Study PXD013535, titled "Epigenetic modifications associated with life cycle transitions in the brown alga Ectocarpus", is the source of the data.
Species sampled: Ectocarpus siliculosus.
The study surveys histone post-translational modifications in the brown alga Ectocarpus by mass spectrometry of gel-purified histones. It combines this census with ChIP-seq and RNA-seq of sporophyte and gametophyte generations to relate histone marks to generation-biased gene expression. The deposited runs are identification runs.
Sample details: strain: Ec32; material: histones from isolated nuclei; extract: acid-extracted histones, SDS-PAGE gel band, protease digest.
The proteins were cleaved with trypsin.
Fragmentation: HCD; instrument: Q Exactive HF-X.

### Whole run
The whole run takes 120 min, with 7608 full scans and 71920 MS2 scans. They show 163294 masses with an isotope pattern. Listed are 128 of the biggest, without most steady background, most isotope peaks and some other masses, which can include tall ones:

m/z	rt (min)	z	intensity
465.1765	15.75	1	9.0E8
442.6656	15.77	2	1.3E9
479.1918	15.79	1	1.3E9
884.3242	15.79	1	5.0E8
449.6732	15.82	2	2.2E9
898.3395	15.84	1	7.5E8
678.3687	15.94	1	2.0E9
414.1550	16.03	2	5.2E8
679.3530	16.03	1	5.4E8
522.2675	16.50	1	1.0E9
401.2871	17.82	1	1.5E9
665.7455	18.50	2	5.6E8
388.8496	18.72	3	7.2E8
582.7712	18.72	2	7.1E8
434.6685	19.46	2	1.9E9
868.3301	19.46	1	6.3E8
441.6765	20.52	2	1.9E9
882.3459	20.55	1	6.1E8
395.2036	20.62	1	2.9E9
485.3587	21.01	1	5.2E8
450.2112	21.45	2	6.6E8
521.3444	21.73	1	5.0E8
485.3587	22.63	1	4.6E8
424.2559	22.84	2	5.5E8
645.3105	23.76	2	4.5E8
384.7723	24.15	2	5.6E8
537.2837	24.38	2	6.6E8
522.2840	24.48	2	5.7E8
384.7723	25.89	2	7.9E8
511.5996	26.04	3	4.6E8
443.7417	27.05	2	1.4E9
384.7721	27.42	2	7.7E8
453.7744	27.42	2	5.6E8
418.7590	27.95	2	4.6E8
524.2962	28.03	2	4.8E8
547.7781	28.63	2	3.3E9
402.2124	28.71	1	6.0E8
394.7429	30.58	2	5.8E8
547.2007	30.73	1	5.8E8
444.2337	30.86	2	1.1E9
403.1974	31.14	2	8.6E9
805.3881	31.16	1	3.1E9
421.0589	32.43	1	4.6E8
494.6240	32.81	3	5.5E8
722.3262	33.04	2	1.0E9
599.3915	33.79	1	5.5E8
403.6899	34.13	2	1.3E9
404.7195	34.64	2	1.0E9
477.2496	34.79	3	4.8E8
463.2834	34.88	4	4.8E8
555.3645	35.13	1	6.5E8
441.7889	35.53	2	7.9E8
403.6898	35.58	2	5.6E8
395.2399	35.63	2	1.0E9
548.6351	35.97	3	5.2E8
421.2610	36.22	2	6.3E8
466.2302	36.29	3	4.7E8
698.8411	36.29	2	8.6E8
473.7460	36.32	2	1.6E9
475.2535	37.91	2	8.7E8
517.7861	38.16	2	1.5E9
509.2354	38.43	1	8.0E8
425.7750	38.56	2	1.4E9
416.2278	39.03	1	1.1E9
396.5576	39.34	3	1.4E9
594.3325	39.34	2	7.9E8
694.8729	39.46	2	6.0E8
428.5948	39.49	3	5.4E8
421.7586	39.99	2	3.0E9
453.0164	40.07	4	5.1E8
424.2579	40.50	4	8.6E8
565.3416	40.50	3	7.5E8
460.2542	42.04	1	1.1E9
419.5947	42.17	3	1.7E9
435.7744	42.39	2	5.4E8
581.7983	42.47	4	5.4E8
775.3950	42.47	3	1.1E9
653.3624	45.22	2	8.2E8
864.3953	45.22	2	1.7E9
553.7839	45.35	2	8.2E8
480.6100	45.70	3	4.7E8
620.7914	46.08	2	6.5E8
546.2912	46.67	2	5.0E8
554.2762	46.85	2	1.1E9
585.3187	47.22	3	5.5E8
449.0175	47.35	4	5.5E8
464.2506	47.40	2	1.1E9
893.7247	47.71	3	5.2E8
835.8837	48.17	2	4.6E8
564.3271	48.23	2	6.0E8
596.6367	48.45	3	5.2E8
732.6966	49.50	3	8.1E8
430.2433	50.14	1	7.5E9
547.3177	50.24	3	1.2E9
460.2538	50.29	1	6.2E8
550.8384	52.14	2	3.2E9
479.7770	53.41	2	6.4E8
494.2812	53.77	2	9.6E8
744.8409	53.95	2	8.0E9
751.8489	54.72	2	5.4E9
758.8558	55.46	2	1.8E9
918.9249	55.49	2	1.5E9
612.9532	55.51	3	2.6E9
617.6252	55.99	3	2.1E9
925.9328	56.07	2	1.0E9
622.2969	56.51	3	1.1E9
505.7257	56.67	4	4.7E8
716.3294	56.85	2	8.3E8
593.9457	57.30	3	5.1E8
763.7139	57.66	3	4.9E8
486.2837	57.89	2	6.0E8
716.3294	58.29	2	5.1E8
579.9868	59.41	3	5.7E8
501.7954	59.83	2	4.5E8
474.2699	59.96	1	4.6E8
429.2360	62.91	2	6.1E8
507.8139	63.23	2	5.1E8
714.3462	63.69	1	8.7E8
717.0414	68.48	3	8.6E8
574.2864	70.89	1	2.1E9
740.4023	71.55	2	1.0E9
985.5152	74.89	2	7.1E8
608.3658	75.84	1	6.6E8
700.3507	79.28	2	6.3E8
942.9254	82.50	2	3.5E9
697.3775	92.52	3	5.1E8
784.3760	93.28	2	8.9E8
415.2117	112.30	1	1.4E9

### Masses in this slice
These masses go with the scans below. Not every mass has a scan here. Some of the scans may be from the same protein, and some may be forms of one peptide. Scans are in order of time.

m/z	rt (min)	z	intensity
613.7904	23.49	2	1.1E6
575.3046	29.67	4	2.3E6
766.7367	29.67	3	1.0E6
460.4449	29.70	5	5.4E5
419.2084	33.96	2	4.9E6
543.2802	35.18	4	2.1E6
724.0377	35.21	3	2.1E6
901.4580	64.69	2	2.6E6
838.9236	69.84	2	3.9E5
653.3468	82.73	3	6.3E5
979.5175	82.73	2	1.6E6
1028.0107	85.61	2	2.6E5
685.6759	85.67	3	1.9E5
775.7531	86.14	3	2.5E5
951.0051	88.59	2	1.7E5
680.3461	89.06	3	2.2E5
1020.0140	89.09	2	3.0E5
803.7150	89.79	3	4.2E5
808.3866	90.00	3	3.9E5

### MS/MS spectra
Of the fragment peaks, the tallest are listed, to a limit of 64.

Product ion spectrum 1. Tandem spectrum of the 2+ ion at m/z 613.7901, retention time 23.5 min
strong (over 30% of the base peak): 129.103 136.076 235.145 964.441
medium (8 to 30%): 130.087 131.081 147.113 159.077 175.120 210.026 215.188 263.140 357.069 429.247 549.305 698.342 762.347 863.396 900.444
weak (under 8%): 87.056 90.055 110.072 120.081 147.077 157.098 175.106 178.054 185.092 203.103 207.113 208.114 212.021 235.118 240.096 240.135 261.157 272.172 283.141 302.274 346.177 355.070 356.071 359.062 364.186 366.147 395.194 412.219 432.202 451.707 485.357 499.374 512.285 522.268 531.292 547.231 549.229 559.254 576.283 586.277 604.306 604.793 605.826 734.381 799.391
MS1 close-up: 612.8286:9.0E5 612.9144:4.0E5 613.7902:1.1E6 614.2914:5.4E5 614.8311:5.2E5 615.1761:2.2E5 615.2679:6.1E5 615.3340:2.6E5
Proposed peptides:
- YVTTGEM(ox)PANK: very high, 99%
Protein: aspartate-semialdehyde dehydrogenase (Esi_0002_0158, D7FQ51)
Marked peaks: imm. N at 87.056, y1-H2O+ at 129.103, y1-NH3+ at 130.087, int(TG-CO) at 131.081, imm. Y at 136.076, y1+ at 147.113, int(TG) at 159.077, int(TT-H2O) at 185.092, int(TT) at 203.103, a2+ at 235.145, y2+ at 261.157, b2+ at 263.140, int(PAN) at 283.141, b3-H2O+ at 346.177, b3+ at 364.186, y4-NH3+ at 412.219, y4+ at 429.247, y8++ at 432.202, y5-CH4SO+ at 512.285, y5-NH3+ at 559.254, y5+ at 576.283, y7+ at 762.347, y8-CH4SO+ at 799.391, y8+ at 863.396, y9-CH4SO+ at 900.444, y9+ at 964.441

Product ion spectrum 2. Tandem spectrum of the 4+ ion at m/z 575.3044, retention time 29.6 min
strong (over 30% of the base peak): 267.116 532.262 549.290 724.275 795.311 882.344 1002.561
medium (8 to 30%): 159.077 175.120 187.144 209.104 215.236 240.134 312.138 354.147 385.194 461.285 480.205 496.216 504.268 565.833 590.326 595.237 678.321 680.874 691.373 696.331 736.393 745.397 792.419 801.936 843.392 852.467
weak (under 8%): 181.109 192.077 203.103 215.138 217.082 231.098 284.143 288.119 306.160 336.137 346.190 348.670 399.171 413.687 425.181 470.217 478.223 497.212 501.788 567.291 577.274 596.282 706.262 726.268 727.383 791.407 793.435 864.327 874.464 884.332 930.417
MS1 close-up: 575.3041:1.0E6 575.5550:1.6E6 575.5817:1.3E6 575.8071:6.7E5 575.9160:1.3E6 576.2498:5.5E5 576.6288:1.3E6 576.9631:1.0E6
Proposed peptides:
- AHSEAVTIETEKPITTESARK: very high, 99%
Protein: aspartate-semialdehyde dehydrogenase (Esi_0002_0158, D7FQ51)
Marked peaks: a2+ at 181.109, b2+ at 209.104, int(SEA) at 288.119, y6++ at 346.190, b7++ at 348.670, b4+ at 425.181, y4+ at 461.285, b5+ at 496.216, y9++ at 501.788, y10++ at 565.833, b6-H2O+ at 577.274, y5+ at 590.326, b7-H2O+ at 678.321, y12++ at 680.874, y6+ at 691.373, b7+ at 696.331, y13-H2O++ at 736.393, y13++ at 745.397, b8-H2O+ at 791.407, y7+ at 792.419, y14-NH3++ at 793.435, y14++ at 801.936, y15++ at 852.467, y9+ at 1002.561

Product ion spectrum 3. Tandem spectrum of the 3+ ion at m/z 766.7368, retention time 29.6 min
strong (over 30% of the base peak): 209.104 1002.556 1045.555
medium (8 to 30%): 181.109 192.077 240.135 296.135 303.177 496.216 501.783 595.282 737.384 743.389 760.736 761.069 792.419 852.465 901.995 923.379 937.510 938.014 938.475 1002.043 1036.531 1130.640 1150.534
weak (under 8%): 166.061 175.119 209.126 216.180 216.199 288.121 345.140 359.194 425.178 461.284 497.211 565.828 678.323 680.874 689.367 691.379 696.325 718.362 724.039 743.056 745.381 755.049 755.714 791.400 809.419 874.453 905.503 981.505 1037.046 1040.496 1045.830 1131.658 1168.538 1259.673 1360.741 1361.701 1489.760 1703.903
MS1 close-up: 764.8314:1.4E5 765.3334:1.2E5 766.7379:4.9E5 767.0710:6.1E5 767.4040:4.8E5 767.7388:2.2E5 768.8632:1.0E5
The same neutral mass as scan 2, at another charge and at about the same time. Recurring here: that scan's y4+, y6+, y7+, y9+, y9++, y10++, y12++ and y15++.
Proposed peptides:
- AHSEAVTIETEKPITTESARK: very high, 99%
Protein: aspartate-semialdehyde dehydrogenase (Esi_0002_0158, D7FQ51)
Marked peaks: a2+ at 181.109, b2+ at 209.104, b3+ at 296.135, int(TEK) at 359.194, b4+ at 425.178, y4+ at 461.284, b5+ at 496.216, y9++ at 501.783, y10++ at 565.828, b6+ at 595.282, b7-H2O+ at 678.323, y12++ at 680.874, y6+ at 691.379, b7+ at 696.325, y20+++ at 743.056, y20+++ isotope at 743.389, b14-NH3++ at 745.381, precursor-H2O+++ at 760.736, precursor-NH3+++ at 761.069, b8-H2O+ at 791.400, y7+ at 792.419, b8+ at 809.419, y15++ at 852.465, y16++ at 901.995, y8+ at 905.503, y17++ at 937.510, y17++ isotope at 938.014, b9+ at 938.475, y18++ at 1002.043, y9+ at 1002.556, y19-H2O++ at 1036.531, y19-NH3++ at 1037.046, y19++ at 1045.555, y10+ at 1130.640, b11-H2O+ at 1150.534, b11+ at 1168.538, y11+ at 1259.673, y12+ at 1360.741, y13+ at 1489.760, y15+ at 1703.903

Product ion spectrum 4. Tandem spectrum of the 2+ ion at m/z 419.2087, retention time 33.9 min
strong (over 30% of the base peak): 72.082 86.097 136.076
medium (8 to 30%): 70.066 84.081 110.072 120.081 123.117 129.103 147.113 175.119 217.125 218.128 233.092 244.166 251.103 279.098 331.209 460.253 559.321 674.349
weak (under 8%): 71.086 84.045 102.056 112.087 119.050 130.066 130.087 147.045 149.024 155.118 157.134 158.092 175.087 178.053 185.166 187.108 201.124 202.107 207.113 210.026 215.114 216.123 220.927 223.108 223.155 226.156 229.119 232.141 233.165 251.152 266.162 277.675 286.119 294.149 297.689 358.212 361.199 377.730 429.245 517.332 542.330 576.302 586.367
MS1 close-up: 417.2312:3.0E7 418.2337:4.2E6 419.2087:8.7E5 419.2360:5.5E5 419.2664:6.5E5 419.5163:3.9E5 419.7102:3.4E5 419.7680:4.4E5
Proposed peptides:
- YDVEVGR: very high, 99%
Protein: aspartate-semialdehyde dehydrogenase (Esi_0002_0158, D7FQ51)
Marked peaks: imm. V at 72.082, imm. E-H2O at 84.045, imm. E at 102.056, imm. R-NH3 at 112.087, imm. Y at 136.076, y1-NH3+ at 158.092, y1+ at 175.119, int(VE-CO) at 201.124, y2-NH3+ at 215.114, int(VE) at 229.119, y2+ at 232.141, a2+ at 251.103, b2+ at 279.098, y3+ at 331.209, y4+ at 460.253, y5+ at 559.321, y6+ at 674.349

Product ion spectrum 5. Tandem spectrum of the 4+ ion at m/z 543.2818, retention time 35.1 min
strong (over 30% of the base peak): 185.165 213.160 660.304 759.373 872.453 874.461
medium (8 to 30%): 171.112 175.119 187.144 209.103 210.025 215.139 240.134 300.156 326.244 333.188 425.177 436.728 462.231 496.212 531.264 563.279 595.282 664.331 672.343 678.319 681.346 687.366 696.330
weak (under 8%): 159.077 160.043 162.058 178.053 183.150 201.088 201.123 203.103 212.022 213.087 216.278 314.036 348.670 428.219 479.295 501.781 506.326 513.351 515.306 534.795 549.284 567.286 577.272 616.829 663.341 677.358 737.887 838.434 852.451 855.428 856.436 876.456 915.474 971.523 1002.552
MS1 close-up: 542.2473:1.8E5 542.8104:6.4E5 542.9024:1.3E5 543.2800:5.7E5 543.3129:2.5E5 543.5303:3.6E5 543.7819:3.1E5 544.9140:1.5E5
Against scan 2, the neutral mass is about 128.09 Da lighter. Shared peaks include scan 2's b2+, b4+, b5+, b7+ and b7++. Shifted by that mass: that scan's y4+ to 333.188 (y3+ here), y5+ to 462.231 (y4+ here), y6+ to 563.279 (y5+ here), y7+ to 664.331 (y6+ here), y9+ to 874.461 (y8+ here).
Proposed peptides:
- AHSEAVTIETEKPITTESAR: very high, 99%
Protein: aspartate-semialdehyde dehydrogenase (Esi_0002_0158, D7FQ51)
Marked peaks: y1+ at 175.119, b2+ at 209.103, int(EAV) at 300.156, y3+ at 333.188, b7++ at 348.670, b4+ at 425.177, y4+ at 462.231, b5+ at 496.212, y9++ at 501.781, y5+ at 563.279, a6+ at 567.286, b6-H2O+ at 577.272, b6+ at 595.282, y11++ at 616.829, y6+ at 664.331, y12-H2O++ at 672.343, b7-H2O+ at 678.319, y12++ at 681.346, b7+ at 696.330, y13++ at 737.887, y8-H2O+ at 856.436, y8+ at 874.461, y9+ at 1002.552
Further peaks fit a co-eluting peptide: LVIVENNQR, 2+, precursor 542.81. Ions: b2+ at 213.160, b3+ at 326.244, y4+ at 531.264, y5+ at 660.304, y6+ at 759.373, y7+ at 872.453, y8+ at 971.523

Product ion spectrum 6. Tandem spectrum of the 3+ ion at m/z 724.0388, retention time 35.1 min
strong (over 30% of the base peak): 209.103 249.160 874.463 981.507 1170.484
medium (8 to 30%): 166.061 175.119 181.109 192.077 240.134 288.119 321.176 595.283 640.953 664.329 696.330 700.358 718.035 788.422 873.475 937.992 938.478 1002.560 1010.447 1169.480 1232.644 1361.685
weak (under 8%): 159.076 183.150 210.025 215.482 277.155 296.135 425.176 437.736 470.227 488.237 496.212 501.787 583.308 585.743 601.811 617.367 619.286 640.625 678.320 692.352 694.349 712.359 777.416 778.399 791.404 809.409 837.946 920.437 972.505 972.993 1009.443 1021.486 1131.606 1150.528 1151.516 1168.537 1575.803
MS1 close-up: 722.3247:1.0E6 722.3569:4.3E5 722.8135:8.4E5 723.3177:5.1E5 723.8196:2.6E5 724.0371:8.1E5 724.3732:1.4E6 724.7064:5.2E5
Same neutral mass as scan 5, in a different charge state and at about the same time. The peaks in common include that scan's b5+, b6+, b7+, y1+, y6+, y8+, y9+ and y9++.
Proposed peptides:
- AHSEAVTIETEKPITTESAR: very high, 99%
Protein: aspartate-semialdehyde dehydrogenase (Esi_0002_0158, D7FQ51)
Marked peaks: int(SA) at 159.076, y1+ at 175.119, a2+ at 181.109, b2+ at 209.103, int(SEA) at 288.119, b3+ at 296.135, b4+ at 425.176, y8++ at 437.736, int(ETEK) at 488.237, b5+ at 496.212, y9++ at 501.787, b6+ at 595.283, y6+ at 664.329, b7-H2O+ at 678.320, b7+ at 696.330, y19+++ at 700.358, precursor-H2O+++ at 718.035, y7+ at 777.416, y14++ at 788.422, b8-H2O+ at 791.404, b8+ at 809.409, y15++ at 837.946, y16++ at 873.475, y8+ at 874.463, b9-H2O+ at 920.437, y17++ at 937.992, y18-H2O++ at 972.505, y18-NH3++ at 972.993, y18++ at 981.507, y9+ at 1002.560, b10-H2O+ at 1021.486, y10+ at 1131.606, b11-H2O+ at 1150.528, b11+ at 1168.537, y11+ at 1232.644, y12+ at 1361.685, y14+ at 1575.803

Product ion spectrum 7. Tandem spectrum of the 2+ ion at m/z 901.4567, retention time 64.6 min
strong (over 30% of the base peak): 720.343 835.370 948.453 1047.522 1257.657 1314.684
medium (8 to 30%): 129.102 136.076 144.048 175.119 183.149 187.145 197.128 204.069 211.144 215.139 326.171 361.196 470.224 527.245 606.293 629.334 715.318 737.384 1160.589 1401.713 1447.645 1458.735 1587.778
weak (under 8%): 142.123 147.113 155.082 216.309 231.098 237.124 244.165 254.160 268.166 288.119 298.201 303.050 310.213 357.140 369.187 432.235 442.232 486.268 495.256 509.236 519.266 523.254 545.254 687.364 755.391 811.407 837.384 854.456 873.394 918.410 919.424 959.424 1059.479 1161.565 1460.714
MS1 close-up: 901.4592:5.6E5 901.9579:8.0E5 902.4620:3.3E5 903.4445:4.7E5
Proposed peptides:
- LTEGSGPIVIDNSSAWR: very high, 99%
Protein: aspartate-semialdehyde dehydrogenase (Esi_0002_0158, D7FQ51)
Marked peaks: int(GP) at 155.082, y1+ at 175.119, int(PI-CO) at 183.149, a2+ at 187.145, b2-H2O+ at 197.128, int(PI) at 211.144, b2+ at 215.139, int(TE) at 231.098, int(GPI) at 268.166, int(TEG) at 288.119, int(PIV) at 310.213, b3-H2O+ at 326.171, y2+ at 361.196, y3+ at 432.235, int(VIDN) at 442.232, b5-H2O+ at 470.224, y4+ at 519.266, b6-H2O+ at 527.245, b6+ at 545.254, y5+ at 606.293, y11++ at 629.334, y6+ at 720.343, b8-H2O+ at 737.384, b8+ at 755.391, y7+ at 835.370, b9+ at 854.456, y8+ at 948.453, y9+ at 1047.522, y11+ at 1257.657, y12+ at 1314.684, y13+ at 1401.713, y14+ at 1458.735, y15+ at 1587.778

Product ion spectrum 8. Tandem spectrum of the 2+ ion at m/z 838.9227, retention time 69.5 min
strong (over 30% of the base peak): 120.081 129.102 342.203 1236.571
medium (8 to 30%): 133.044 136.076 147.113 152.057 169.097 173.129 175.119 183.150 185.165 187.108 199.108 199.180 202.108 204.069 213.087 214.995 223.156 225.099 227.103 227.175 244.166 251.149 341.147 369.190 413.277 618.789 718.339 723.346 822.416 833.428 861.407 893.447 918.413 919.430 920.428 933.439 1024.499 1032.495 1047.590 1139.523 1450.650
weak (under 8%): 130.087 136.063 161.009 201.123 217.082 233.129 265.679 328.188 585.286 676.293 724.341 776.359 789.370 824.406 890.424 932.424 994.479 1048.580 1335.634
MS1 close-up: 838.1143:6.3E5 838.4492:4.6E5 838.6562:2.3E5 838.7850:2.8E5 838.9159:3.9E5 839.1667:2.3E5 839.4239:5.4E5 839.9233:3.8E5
Proposed peptides:
- ILDVPDMAVSC(cam)TSVR(me): very high, 99%
Protein: aspartate-semialdehyde dehydrogenase (Esi_0002_0158, D7FQ51)
Marked peaks: imm. C(cam) at 133.044, a2+ at 199.180, b2+ at 227.175, int(LDV) at 328.188, b3+ at 342.203, y11++ at 618.789, y6+ at 723.346, y7+ at 822.416, y8+ at 893.447, y9+ at 1024.499, y10+ at 1139.523, y11+ at 1236.571, y12+ at 1335.634, y13+ at 1450.650

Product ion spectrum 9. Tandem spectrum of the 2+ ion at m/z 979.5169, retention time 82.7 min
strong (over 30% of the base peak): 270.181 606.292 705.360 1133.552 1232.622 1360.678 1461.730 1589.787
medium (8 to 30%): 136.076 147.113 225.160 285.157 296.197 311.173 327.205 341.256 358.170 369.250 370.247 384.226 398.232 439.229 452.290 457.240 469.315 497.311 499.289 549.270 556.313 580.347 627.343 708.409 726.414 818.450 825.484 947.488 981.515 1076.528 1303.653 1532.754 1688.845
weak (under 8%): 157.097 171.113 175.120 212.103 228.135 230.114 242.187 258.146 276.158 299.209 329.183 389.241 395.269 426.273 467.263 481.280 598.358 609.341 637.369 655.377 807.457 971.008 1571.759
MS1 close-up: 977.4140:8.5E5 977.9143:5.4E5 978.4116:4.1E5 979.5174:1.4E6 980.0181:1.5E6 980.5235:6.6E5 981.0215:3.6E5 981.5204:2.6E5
Proposed peptides:
- VGIVGATGAVGEEIVGC(cam)LEK: very high, 99%
Protein: aspartate-semialdehyde dehydrogenase (Esi_0002_0158, D7FQ51)
Marked peaks: y1+ at 147.113, b2+ at 157.097, int(GI) at 171.113, int(GAT-H2O) at 212.103, int(VGA) at 228.135, int(GAT) at 230.114, a3+ at 242.187, y2-H2O+ at 258.146, b3+ at 270.181, y2+ at 276.158, int(GAVG) at 285.157, int(GIVG) at 327.205, int(VGAT) at 329.183, a4+ at 341.256, b4+ at 369.250, y3+ at 389.241, b5+ at 426.273, a6+ at 469.315, b6+ at 497.311, y4+ at 549.270, b7-H2O+ at 580.347, b7+ at 598.358, y5+ at 606.292, b8-H2O+ at 637.369, b8+ at 655.377, y6+ at 705.360, b9-H2O+ at 708.409, b9+ at 726.414, y7+ at 818.450, b10+ at 825.484, y8+ at 947.488, precursor-NH3++ at 971.008, y9+ at 1076.528, y10+ at 1133.552, y11+ at 1232.622, y12+ at 1303.653, y13+ at 1360.678, y14+ at 1461.730, y15+ at 1532.754, y16-H2O+ at 1571.759, y16+ at 1589.787, y17+ at 1688.845

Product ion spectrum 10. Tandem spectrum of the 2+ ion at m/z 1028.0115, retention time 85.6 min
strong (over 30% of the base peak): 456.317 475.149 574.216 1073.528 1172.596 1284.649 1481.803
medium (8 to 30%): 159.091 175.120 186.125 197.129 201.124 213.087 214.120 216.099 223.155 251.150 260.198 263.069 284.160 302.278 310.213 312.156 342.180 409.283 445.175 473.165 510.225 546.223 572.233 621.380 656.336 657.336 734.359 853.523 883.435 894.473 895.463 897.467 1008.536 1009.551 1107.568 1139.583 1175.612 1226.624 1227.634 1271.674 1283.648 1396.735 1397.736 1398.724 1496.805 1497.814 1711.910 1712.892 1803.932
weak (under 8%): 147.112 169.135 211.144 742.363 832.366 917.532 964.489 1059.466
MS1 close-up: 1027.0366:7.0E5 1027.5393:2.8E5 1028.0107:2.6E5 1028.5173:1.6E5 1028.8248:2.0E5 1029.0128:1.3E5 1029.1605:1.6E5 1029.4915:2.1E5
Proposed peptides:
- M(ox)DPDVPLVVPEINLEAC(cam)K: high, 90%
Protein: aspartate-semialdehyde dehydrogenase (Esi_0002_0158, D7FQ51)
Marked peaks: y1+ at 147.112, b2+ at 263.069, int(VPL) at 310.213, int(PDV) at 312.156, int(VPLV) at 409.283, b4+ at 475.149, a5+ at 546.223, b5+ at 574.216, b9-H2O+ at 964.489, y9+ at 1073.528, y10+ at 1172.596, y11+ at 1271.674, y13+ at 1481.803

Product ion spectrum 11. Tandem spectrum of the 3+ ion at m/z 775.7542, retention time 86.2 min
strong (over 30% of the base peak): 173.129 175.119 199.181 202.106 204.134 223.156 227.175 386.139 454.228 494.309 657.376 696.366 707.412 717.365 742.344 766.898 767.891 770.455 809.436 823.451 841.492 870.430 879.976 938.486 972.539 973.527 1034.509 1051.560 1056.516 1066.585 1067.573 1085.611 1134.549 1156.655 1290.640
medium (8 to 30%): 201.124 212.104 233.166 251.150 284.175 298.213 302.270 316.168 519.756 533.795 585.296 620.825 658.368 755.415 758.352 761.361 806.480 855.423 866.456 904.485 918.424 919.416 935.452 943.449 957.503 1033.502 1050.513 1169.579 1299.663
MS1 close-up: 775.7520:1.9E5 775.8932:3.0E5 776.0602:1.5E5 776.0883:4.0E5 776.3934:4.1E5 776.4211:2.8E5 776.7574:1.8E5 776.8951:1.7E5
Proposed peptides:
- LIANPNC(cam)TTAIAIMALYPLHK: very high, 99%
Protein: aspartate-semialdehyde dehydrogenase (Esi_0002_0158, D7FQ51)
Marked peaks: a2+ at 199.181, b2+ at 227.175, y2+ at 284.175, b3+ at 298.213, int(AIM) at 316.168, y4+ at 494.309, y5+ at 657.376, y6+ at 770.455, y7+ at 841.492, y17++ at 957.503, y8+ at 972.539, b10+ at 1056.516, y9+ at 1085.611, y10+ at 1156.655

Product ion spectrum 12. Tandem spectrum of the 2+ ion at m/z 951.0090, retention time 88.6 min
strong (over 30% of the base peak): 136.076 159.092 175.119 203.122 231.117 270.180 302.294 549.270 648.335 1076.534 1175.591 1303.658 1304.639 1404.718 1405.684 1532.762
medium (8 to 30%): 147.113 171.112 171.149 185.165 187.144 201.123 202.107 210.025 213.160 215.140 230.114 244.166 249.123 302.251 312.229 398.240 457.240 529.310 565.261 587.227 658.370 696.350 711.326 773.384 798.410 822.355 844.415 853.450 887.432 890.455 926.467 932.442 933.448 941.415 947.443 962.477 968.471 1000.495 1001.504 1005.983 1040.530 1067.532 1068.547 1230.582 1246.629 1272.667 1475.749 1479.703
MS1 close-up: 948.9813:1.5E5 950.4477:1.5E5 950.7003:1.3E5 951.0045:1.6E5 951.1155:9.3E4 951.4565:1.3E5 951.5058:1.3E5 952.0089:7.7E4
Relative to scan 9, this peptide measures about 57.02 Da lighter. Shared peaks include that scan's b3+ and y1+. Shifted by that mass: that scan's y5+ to 549.270, y6+ to 648.335, y8+ to 890.455, y10+ to 1076.534, y11+ to 1175.591.
Proposed peptides:
- VGIVGATGAVGEEIVGCLEK: very high, 99%
Protein: aspartate-semialdehyde dehydrogenase (Esi_0002_0158, D7FQ51)
Marked peaks: y1+ at 147.113, int(GAT) at 230.114, b3+ at 270.180, y5+ at 549.270, y6+ at 648.335, y8+ at 890.455, y9-H2O+ at 1001.504, y10+ at 1076.534, y11+ at 1175.591, y12+ at 1246.629, y13+ at 1303.658, y14+ at 1404.718, y15+ at 1475.749, y16+ at 1532.762

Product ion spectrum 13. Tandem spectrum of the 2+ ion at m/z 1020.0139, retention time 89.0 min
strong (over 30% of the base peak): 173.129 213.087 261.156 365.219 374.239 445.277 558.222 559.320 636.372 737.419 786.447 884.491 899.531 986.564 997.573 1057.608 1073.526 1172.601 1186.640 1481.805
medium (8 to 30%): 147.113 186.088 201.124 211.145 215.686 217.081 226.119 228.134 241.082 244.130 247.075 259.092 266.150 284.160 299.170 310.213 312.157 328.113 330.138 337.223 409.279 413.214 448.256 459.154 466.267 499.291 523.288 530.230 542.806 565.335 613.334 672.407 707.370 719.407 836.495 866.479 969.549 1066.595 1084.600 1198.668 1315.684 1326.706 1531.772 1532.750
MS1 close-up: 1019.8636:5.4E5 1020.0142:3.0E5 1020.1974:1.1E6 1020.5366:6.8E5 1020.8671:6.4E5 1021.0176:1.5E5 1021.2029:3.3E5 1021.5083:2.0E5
Compared with scan 10, this peptide measures about 16.00 Da lighter. The peaks in common include that scan's y1+, y9+, y10+ and y13+. Shifted by that mass: that scan's b2+ to 247.075, b4+ to 459.154, b5+ to 558.222.
Proposed peptides:
- MDPDVPLVVPEINLEAC(cam)K: high, 90%
Protein: aspartate-semialdehyde dehydrogenase (Esi_0002_0158, D7FQ51)
Marked peaks: y1+ at 147.113, b2+ at 247.075, b4+ at 459.154, a5+ at 530.230, b5+ at 558.222, y9+ at 1073.526, y10+ at 1172.601, y13+ at 1481.805

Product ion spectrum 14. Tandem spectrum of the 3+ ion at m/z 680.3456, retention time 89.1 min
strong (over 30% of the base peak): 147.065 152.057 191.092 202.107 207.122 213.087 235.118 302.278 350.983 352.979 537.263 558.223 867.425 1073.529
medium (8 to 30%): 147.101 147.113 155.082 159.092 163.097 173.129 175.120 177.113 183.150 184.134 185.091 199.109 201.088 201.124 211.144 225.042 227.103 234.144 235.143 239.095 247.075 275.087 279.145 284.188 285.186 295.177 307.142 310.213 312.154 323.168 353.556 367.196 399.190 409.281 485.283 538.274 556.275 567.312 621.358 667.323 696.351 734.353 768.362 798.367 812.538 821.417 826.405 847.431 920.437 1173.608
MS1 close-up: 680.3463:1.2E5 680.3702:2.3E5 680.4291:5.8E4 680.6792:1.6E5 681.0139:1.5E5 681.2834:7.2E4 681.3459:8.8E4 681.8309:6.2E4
The same neutral mass as scan 13, at another charge and at about the same time. Shared peaks include that scan's b2+, b5+, y1+ and y9+.
Proposed peptides:
- MDPDVPLVVPEINLEAC(cam)K: very high, 99%
Protein: aspartate-semialdehyde dehydrogenase (Esi_0002_0158, D7FQ51)
Marked peaks: y1+ at 147.113, b2+ at 247.075, y2+ at 307.142, int(VPL) at 310.213, int(PDV) at 312.154, int(VPLV) at 409.281, y9++ at 537.263, b5+ at 558.223, int(PEINL) at 567.312, int(PDVPLV) at 621.358, y6+ at 734.353, b7+ at 768.362, y7+ at 847.431, b8+ at 867.425, y9+ at 1073.529

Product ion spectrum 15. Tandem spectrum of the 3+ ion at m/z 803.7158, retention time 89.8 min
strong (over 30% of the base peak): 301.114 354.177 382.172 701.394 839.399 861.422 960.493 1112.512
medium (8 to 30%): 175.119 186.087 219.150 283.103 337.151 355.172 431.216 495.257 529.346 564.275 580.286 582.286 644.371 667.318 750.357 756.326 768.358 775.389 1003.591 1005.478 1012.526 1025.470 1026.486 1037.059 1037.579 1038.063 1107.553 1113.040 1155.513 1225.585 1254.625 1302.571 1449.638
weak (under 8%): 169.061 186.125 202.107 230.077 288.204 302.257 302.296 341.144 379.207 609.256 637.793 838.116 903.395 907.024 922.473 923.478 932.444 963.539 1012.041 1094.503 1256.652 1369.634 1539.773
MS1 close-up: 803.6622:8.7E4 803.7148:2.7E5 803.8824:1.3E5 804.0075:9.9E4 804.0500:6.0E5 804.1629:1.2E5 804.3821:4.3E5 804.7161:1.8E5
Proposed peptides:
- ANDVFGEHGLDFFVC(cam)GDQLLR: very high, 99%
Protein: aspartate-semialdehyde dehydrogenase (Esi_0002_0158, D7FQ51)
Marked peaks: b2-NH3+ at 169.061, y1+ at 175.119, b2+ at 186.087, int(ND) at 230.077, b3-H2O+ at 283.103, y2+ at 288.204, b3+ at 301.114, b4-H2O+ at 382.172, y7++ at 431.216, y4+ at 529.346, y5+ at 644.371, y6+ at 701.394, y7+ at 861.422, y8+ at 960.493, y17++ at 1005.478, y9+ at 1107.553, y19++ at 1112.512, b11+ at 1155.513, y10+ at 1254.625, b12+ at 1302.571, b13+ at 1449.638, y13+ at 1539.773

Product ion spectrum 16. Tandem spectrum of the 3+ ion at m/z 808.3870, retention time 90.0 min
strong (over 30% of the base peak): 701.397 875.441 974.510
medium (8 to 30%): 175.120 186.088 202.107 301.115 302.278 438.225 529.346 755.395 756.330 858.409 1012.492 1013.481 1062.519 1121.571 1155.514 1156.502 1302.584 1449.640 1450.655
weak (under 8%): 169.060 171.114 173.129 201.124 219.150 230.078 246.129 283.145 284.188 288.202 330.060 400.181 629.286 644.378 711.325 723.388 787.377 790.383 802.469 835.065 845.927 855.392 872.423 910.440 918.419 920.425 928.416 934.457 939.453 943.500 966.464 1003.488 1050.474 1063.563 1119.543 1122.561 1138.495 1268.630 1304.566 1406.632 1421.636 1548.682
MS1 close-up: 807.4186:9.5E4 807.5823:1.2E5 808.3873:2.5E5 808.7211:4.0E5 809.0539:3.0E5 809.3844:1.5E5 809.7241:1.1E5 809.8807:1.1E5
Relative to scan 15, this peptide measures about 14.01 Da heavier. Shared peaks include that scan's b2+, b3+, b11+, b12+, b13+, y1+, y2+ and y4+. Moved by the same mass, divided by the ion's charge: scan 15's y7+ to 875.441, y7++ to 438.225, y8+ to 974.510, y9+ to 1121.571, y10+ to 1268.630.
Proposed peptides:
- ANDVFGEHGLDFFVC(cam)GD(me)QLLR: very high, 98%
Protein: aspartate-semialdehyde dehydrogenase (Esi_0002_0158, D7FQ51)
Marked peaks: b2-NH3+ at 169.060, int(GL) at 171.114, y1+ at 175.120, b2+ at 186.088, int(ND) at 230.078, y2+ at 288.202, b3+ at 301.115, b4+ at 400.181, y7++ at 438.225, y4+ at 529.346, y14++ at 845.927, y7-NH3+ at 858.409, y7+ at 875.441, y15++ at 910.440, y8+ at 974.510, y17-H2O++ at 1003.488, y17++ at 1012.492, y19++ at 1119.543, y9+ at 1121.571, b11-NH3+ at 1138.495, b11+ at 1155.514, y10+ at 1268.630, b12+ at 1302.584, b13+ at 1449.640, b13+ isotope at 1450.655, b14+ at 1548.682

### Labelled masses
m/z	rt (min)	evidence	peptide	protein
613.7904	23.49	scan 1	YVTTGEM(ox)PANK	aspartate-semialdehyde dehydrogenase (D7FQ51)
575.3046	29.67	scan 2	AHSEAVTIETEKPITTESARK	aspartate-semialdehyde dehydrogenase (D7FQ51)
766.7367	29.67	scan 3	AHSEAVTIETEKPITTESARK	aspartate-semialdehyde dehydrogenase (D7FQ51)
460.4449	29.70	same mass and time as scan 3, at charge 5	AHSEAVTIETEKPITTESARK	aspartate-semialdehyde dehydrogenase (D7FQ51)
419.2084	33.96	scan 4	YDVEVGR	aspartate-semialdehyde dehydrogenase (D7FQ51)
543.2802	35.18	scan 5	AHSEAVTIETEKPITTESAR	aspartate-semialdehyde dehydrogenase (D7FQ51)
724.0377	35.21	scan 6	AHSEAVTIETEKPITTESAR	aspartate-semialdehyde dehydrogenase (D7FQ51)
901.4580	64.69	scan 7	LTEGSGPIVIDNSSAWR	aspartate-semialdehyde dehydrogenase (D7FQ51)
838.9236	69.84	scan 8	ILDVPDMAVSC(cam)TSVR(me)	aspartate-semialdehyde dehydrogenase (D7FQ51)
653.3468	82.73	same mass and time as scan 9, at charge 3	VGIVGATGAVGEEIVGC(cam)LEK	aspartate-semialdehyde dehydrogenase (D7FQ51)
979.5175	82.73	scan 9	VGIVGATGAVGEEIVGC(cam)LEK	aspartate-semialdehyde dehydrogenase (D7FQ51)
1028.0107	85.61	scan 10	M(ox)DPDVPLVVPEINLEAC(cam)K	aspartate-semialdehyde dehydrogenase (D7FQ51)
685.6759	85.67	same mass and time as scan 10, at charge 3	M(ox)DPDVPLVVPEINLEAC(cam)K	aspartate-semialdehyde dehydrogenase (D7FQ51)
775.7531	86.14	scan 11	LIANPNC(cam)TTAIAIMALYPLHK	aspartate-semialdehyde dehydrogenase (D7FQ51)
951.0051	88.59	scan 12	VGIVGATGAVGEEIVGCLEK	aspartate-semialdehyde dehydrogenase (D7FQ51)
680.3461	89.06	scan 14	MDPDVPLVVPEINLEAC(cam)K	aspartate-semialdehyde dehydrogenase (D7FQ51)
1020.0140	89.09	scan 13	MDPDVPLVVPEINLEAC(cam)K	aspartate-semialdehyde dehydrogenase (D7FQ51)
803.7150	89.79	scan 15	ANDVFGEHGLDFFVC(cam)GDQLLR	aspartate-semialdehyde dehydrogenase (D7FQ51)
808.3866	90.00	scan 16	ANDVFGEHGLDFFVC(cam)GD(me)QLLR	aspartate-semialdehyde dehydrogenase (D7FQ51)

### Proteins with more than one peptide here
- Scans 1, 2, 3, 4, 5, 6, 7, 8, 9, 10, 11, 12, 13, 14, 15 and 16: 10 peptides of aspartate-semialdehyde dehydrogenase (Esi_0002_0158, D7FQ51). These scans cover residues 9-28, 88-122, 126-146, 179-189, 225-239, 245-265, 294-300 and 303-323 of its 348 residues.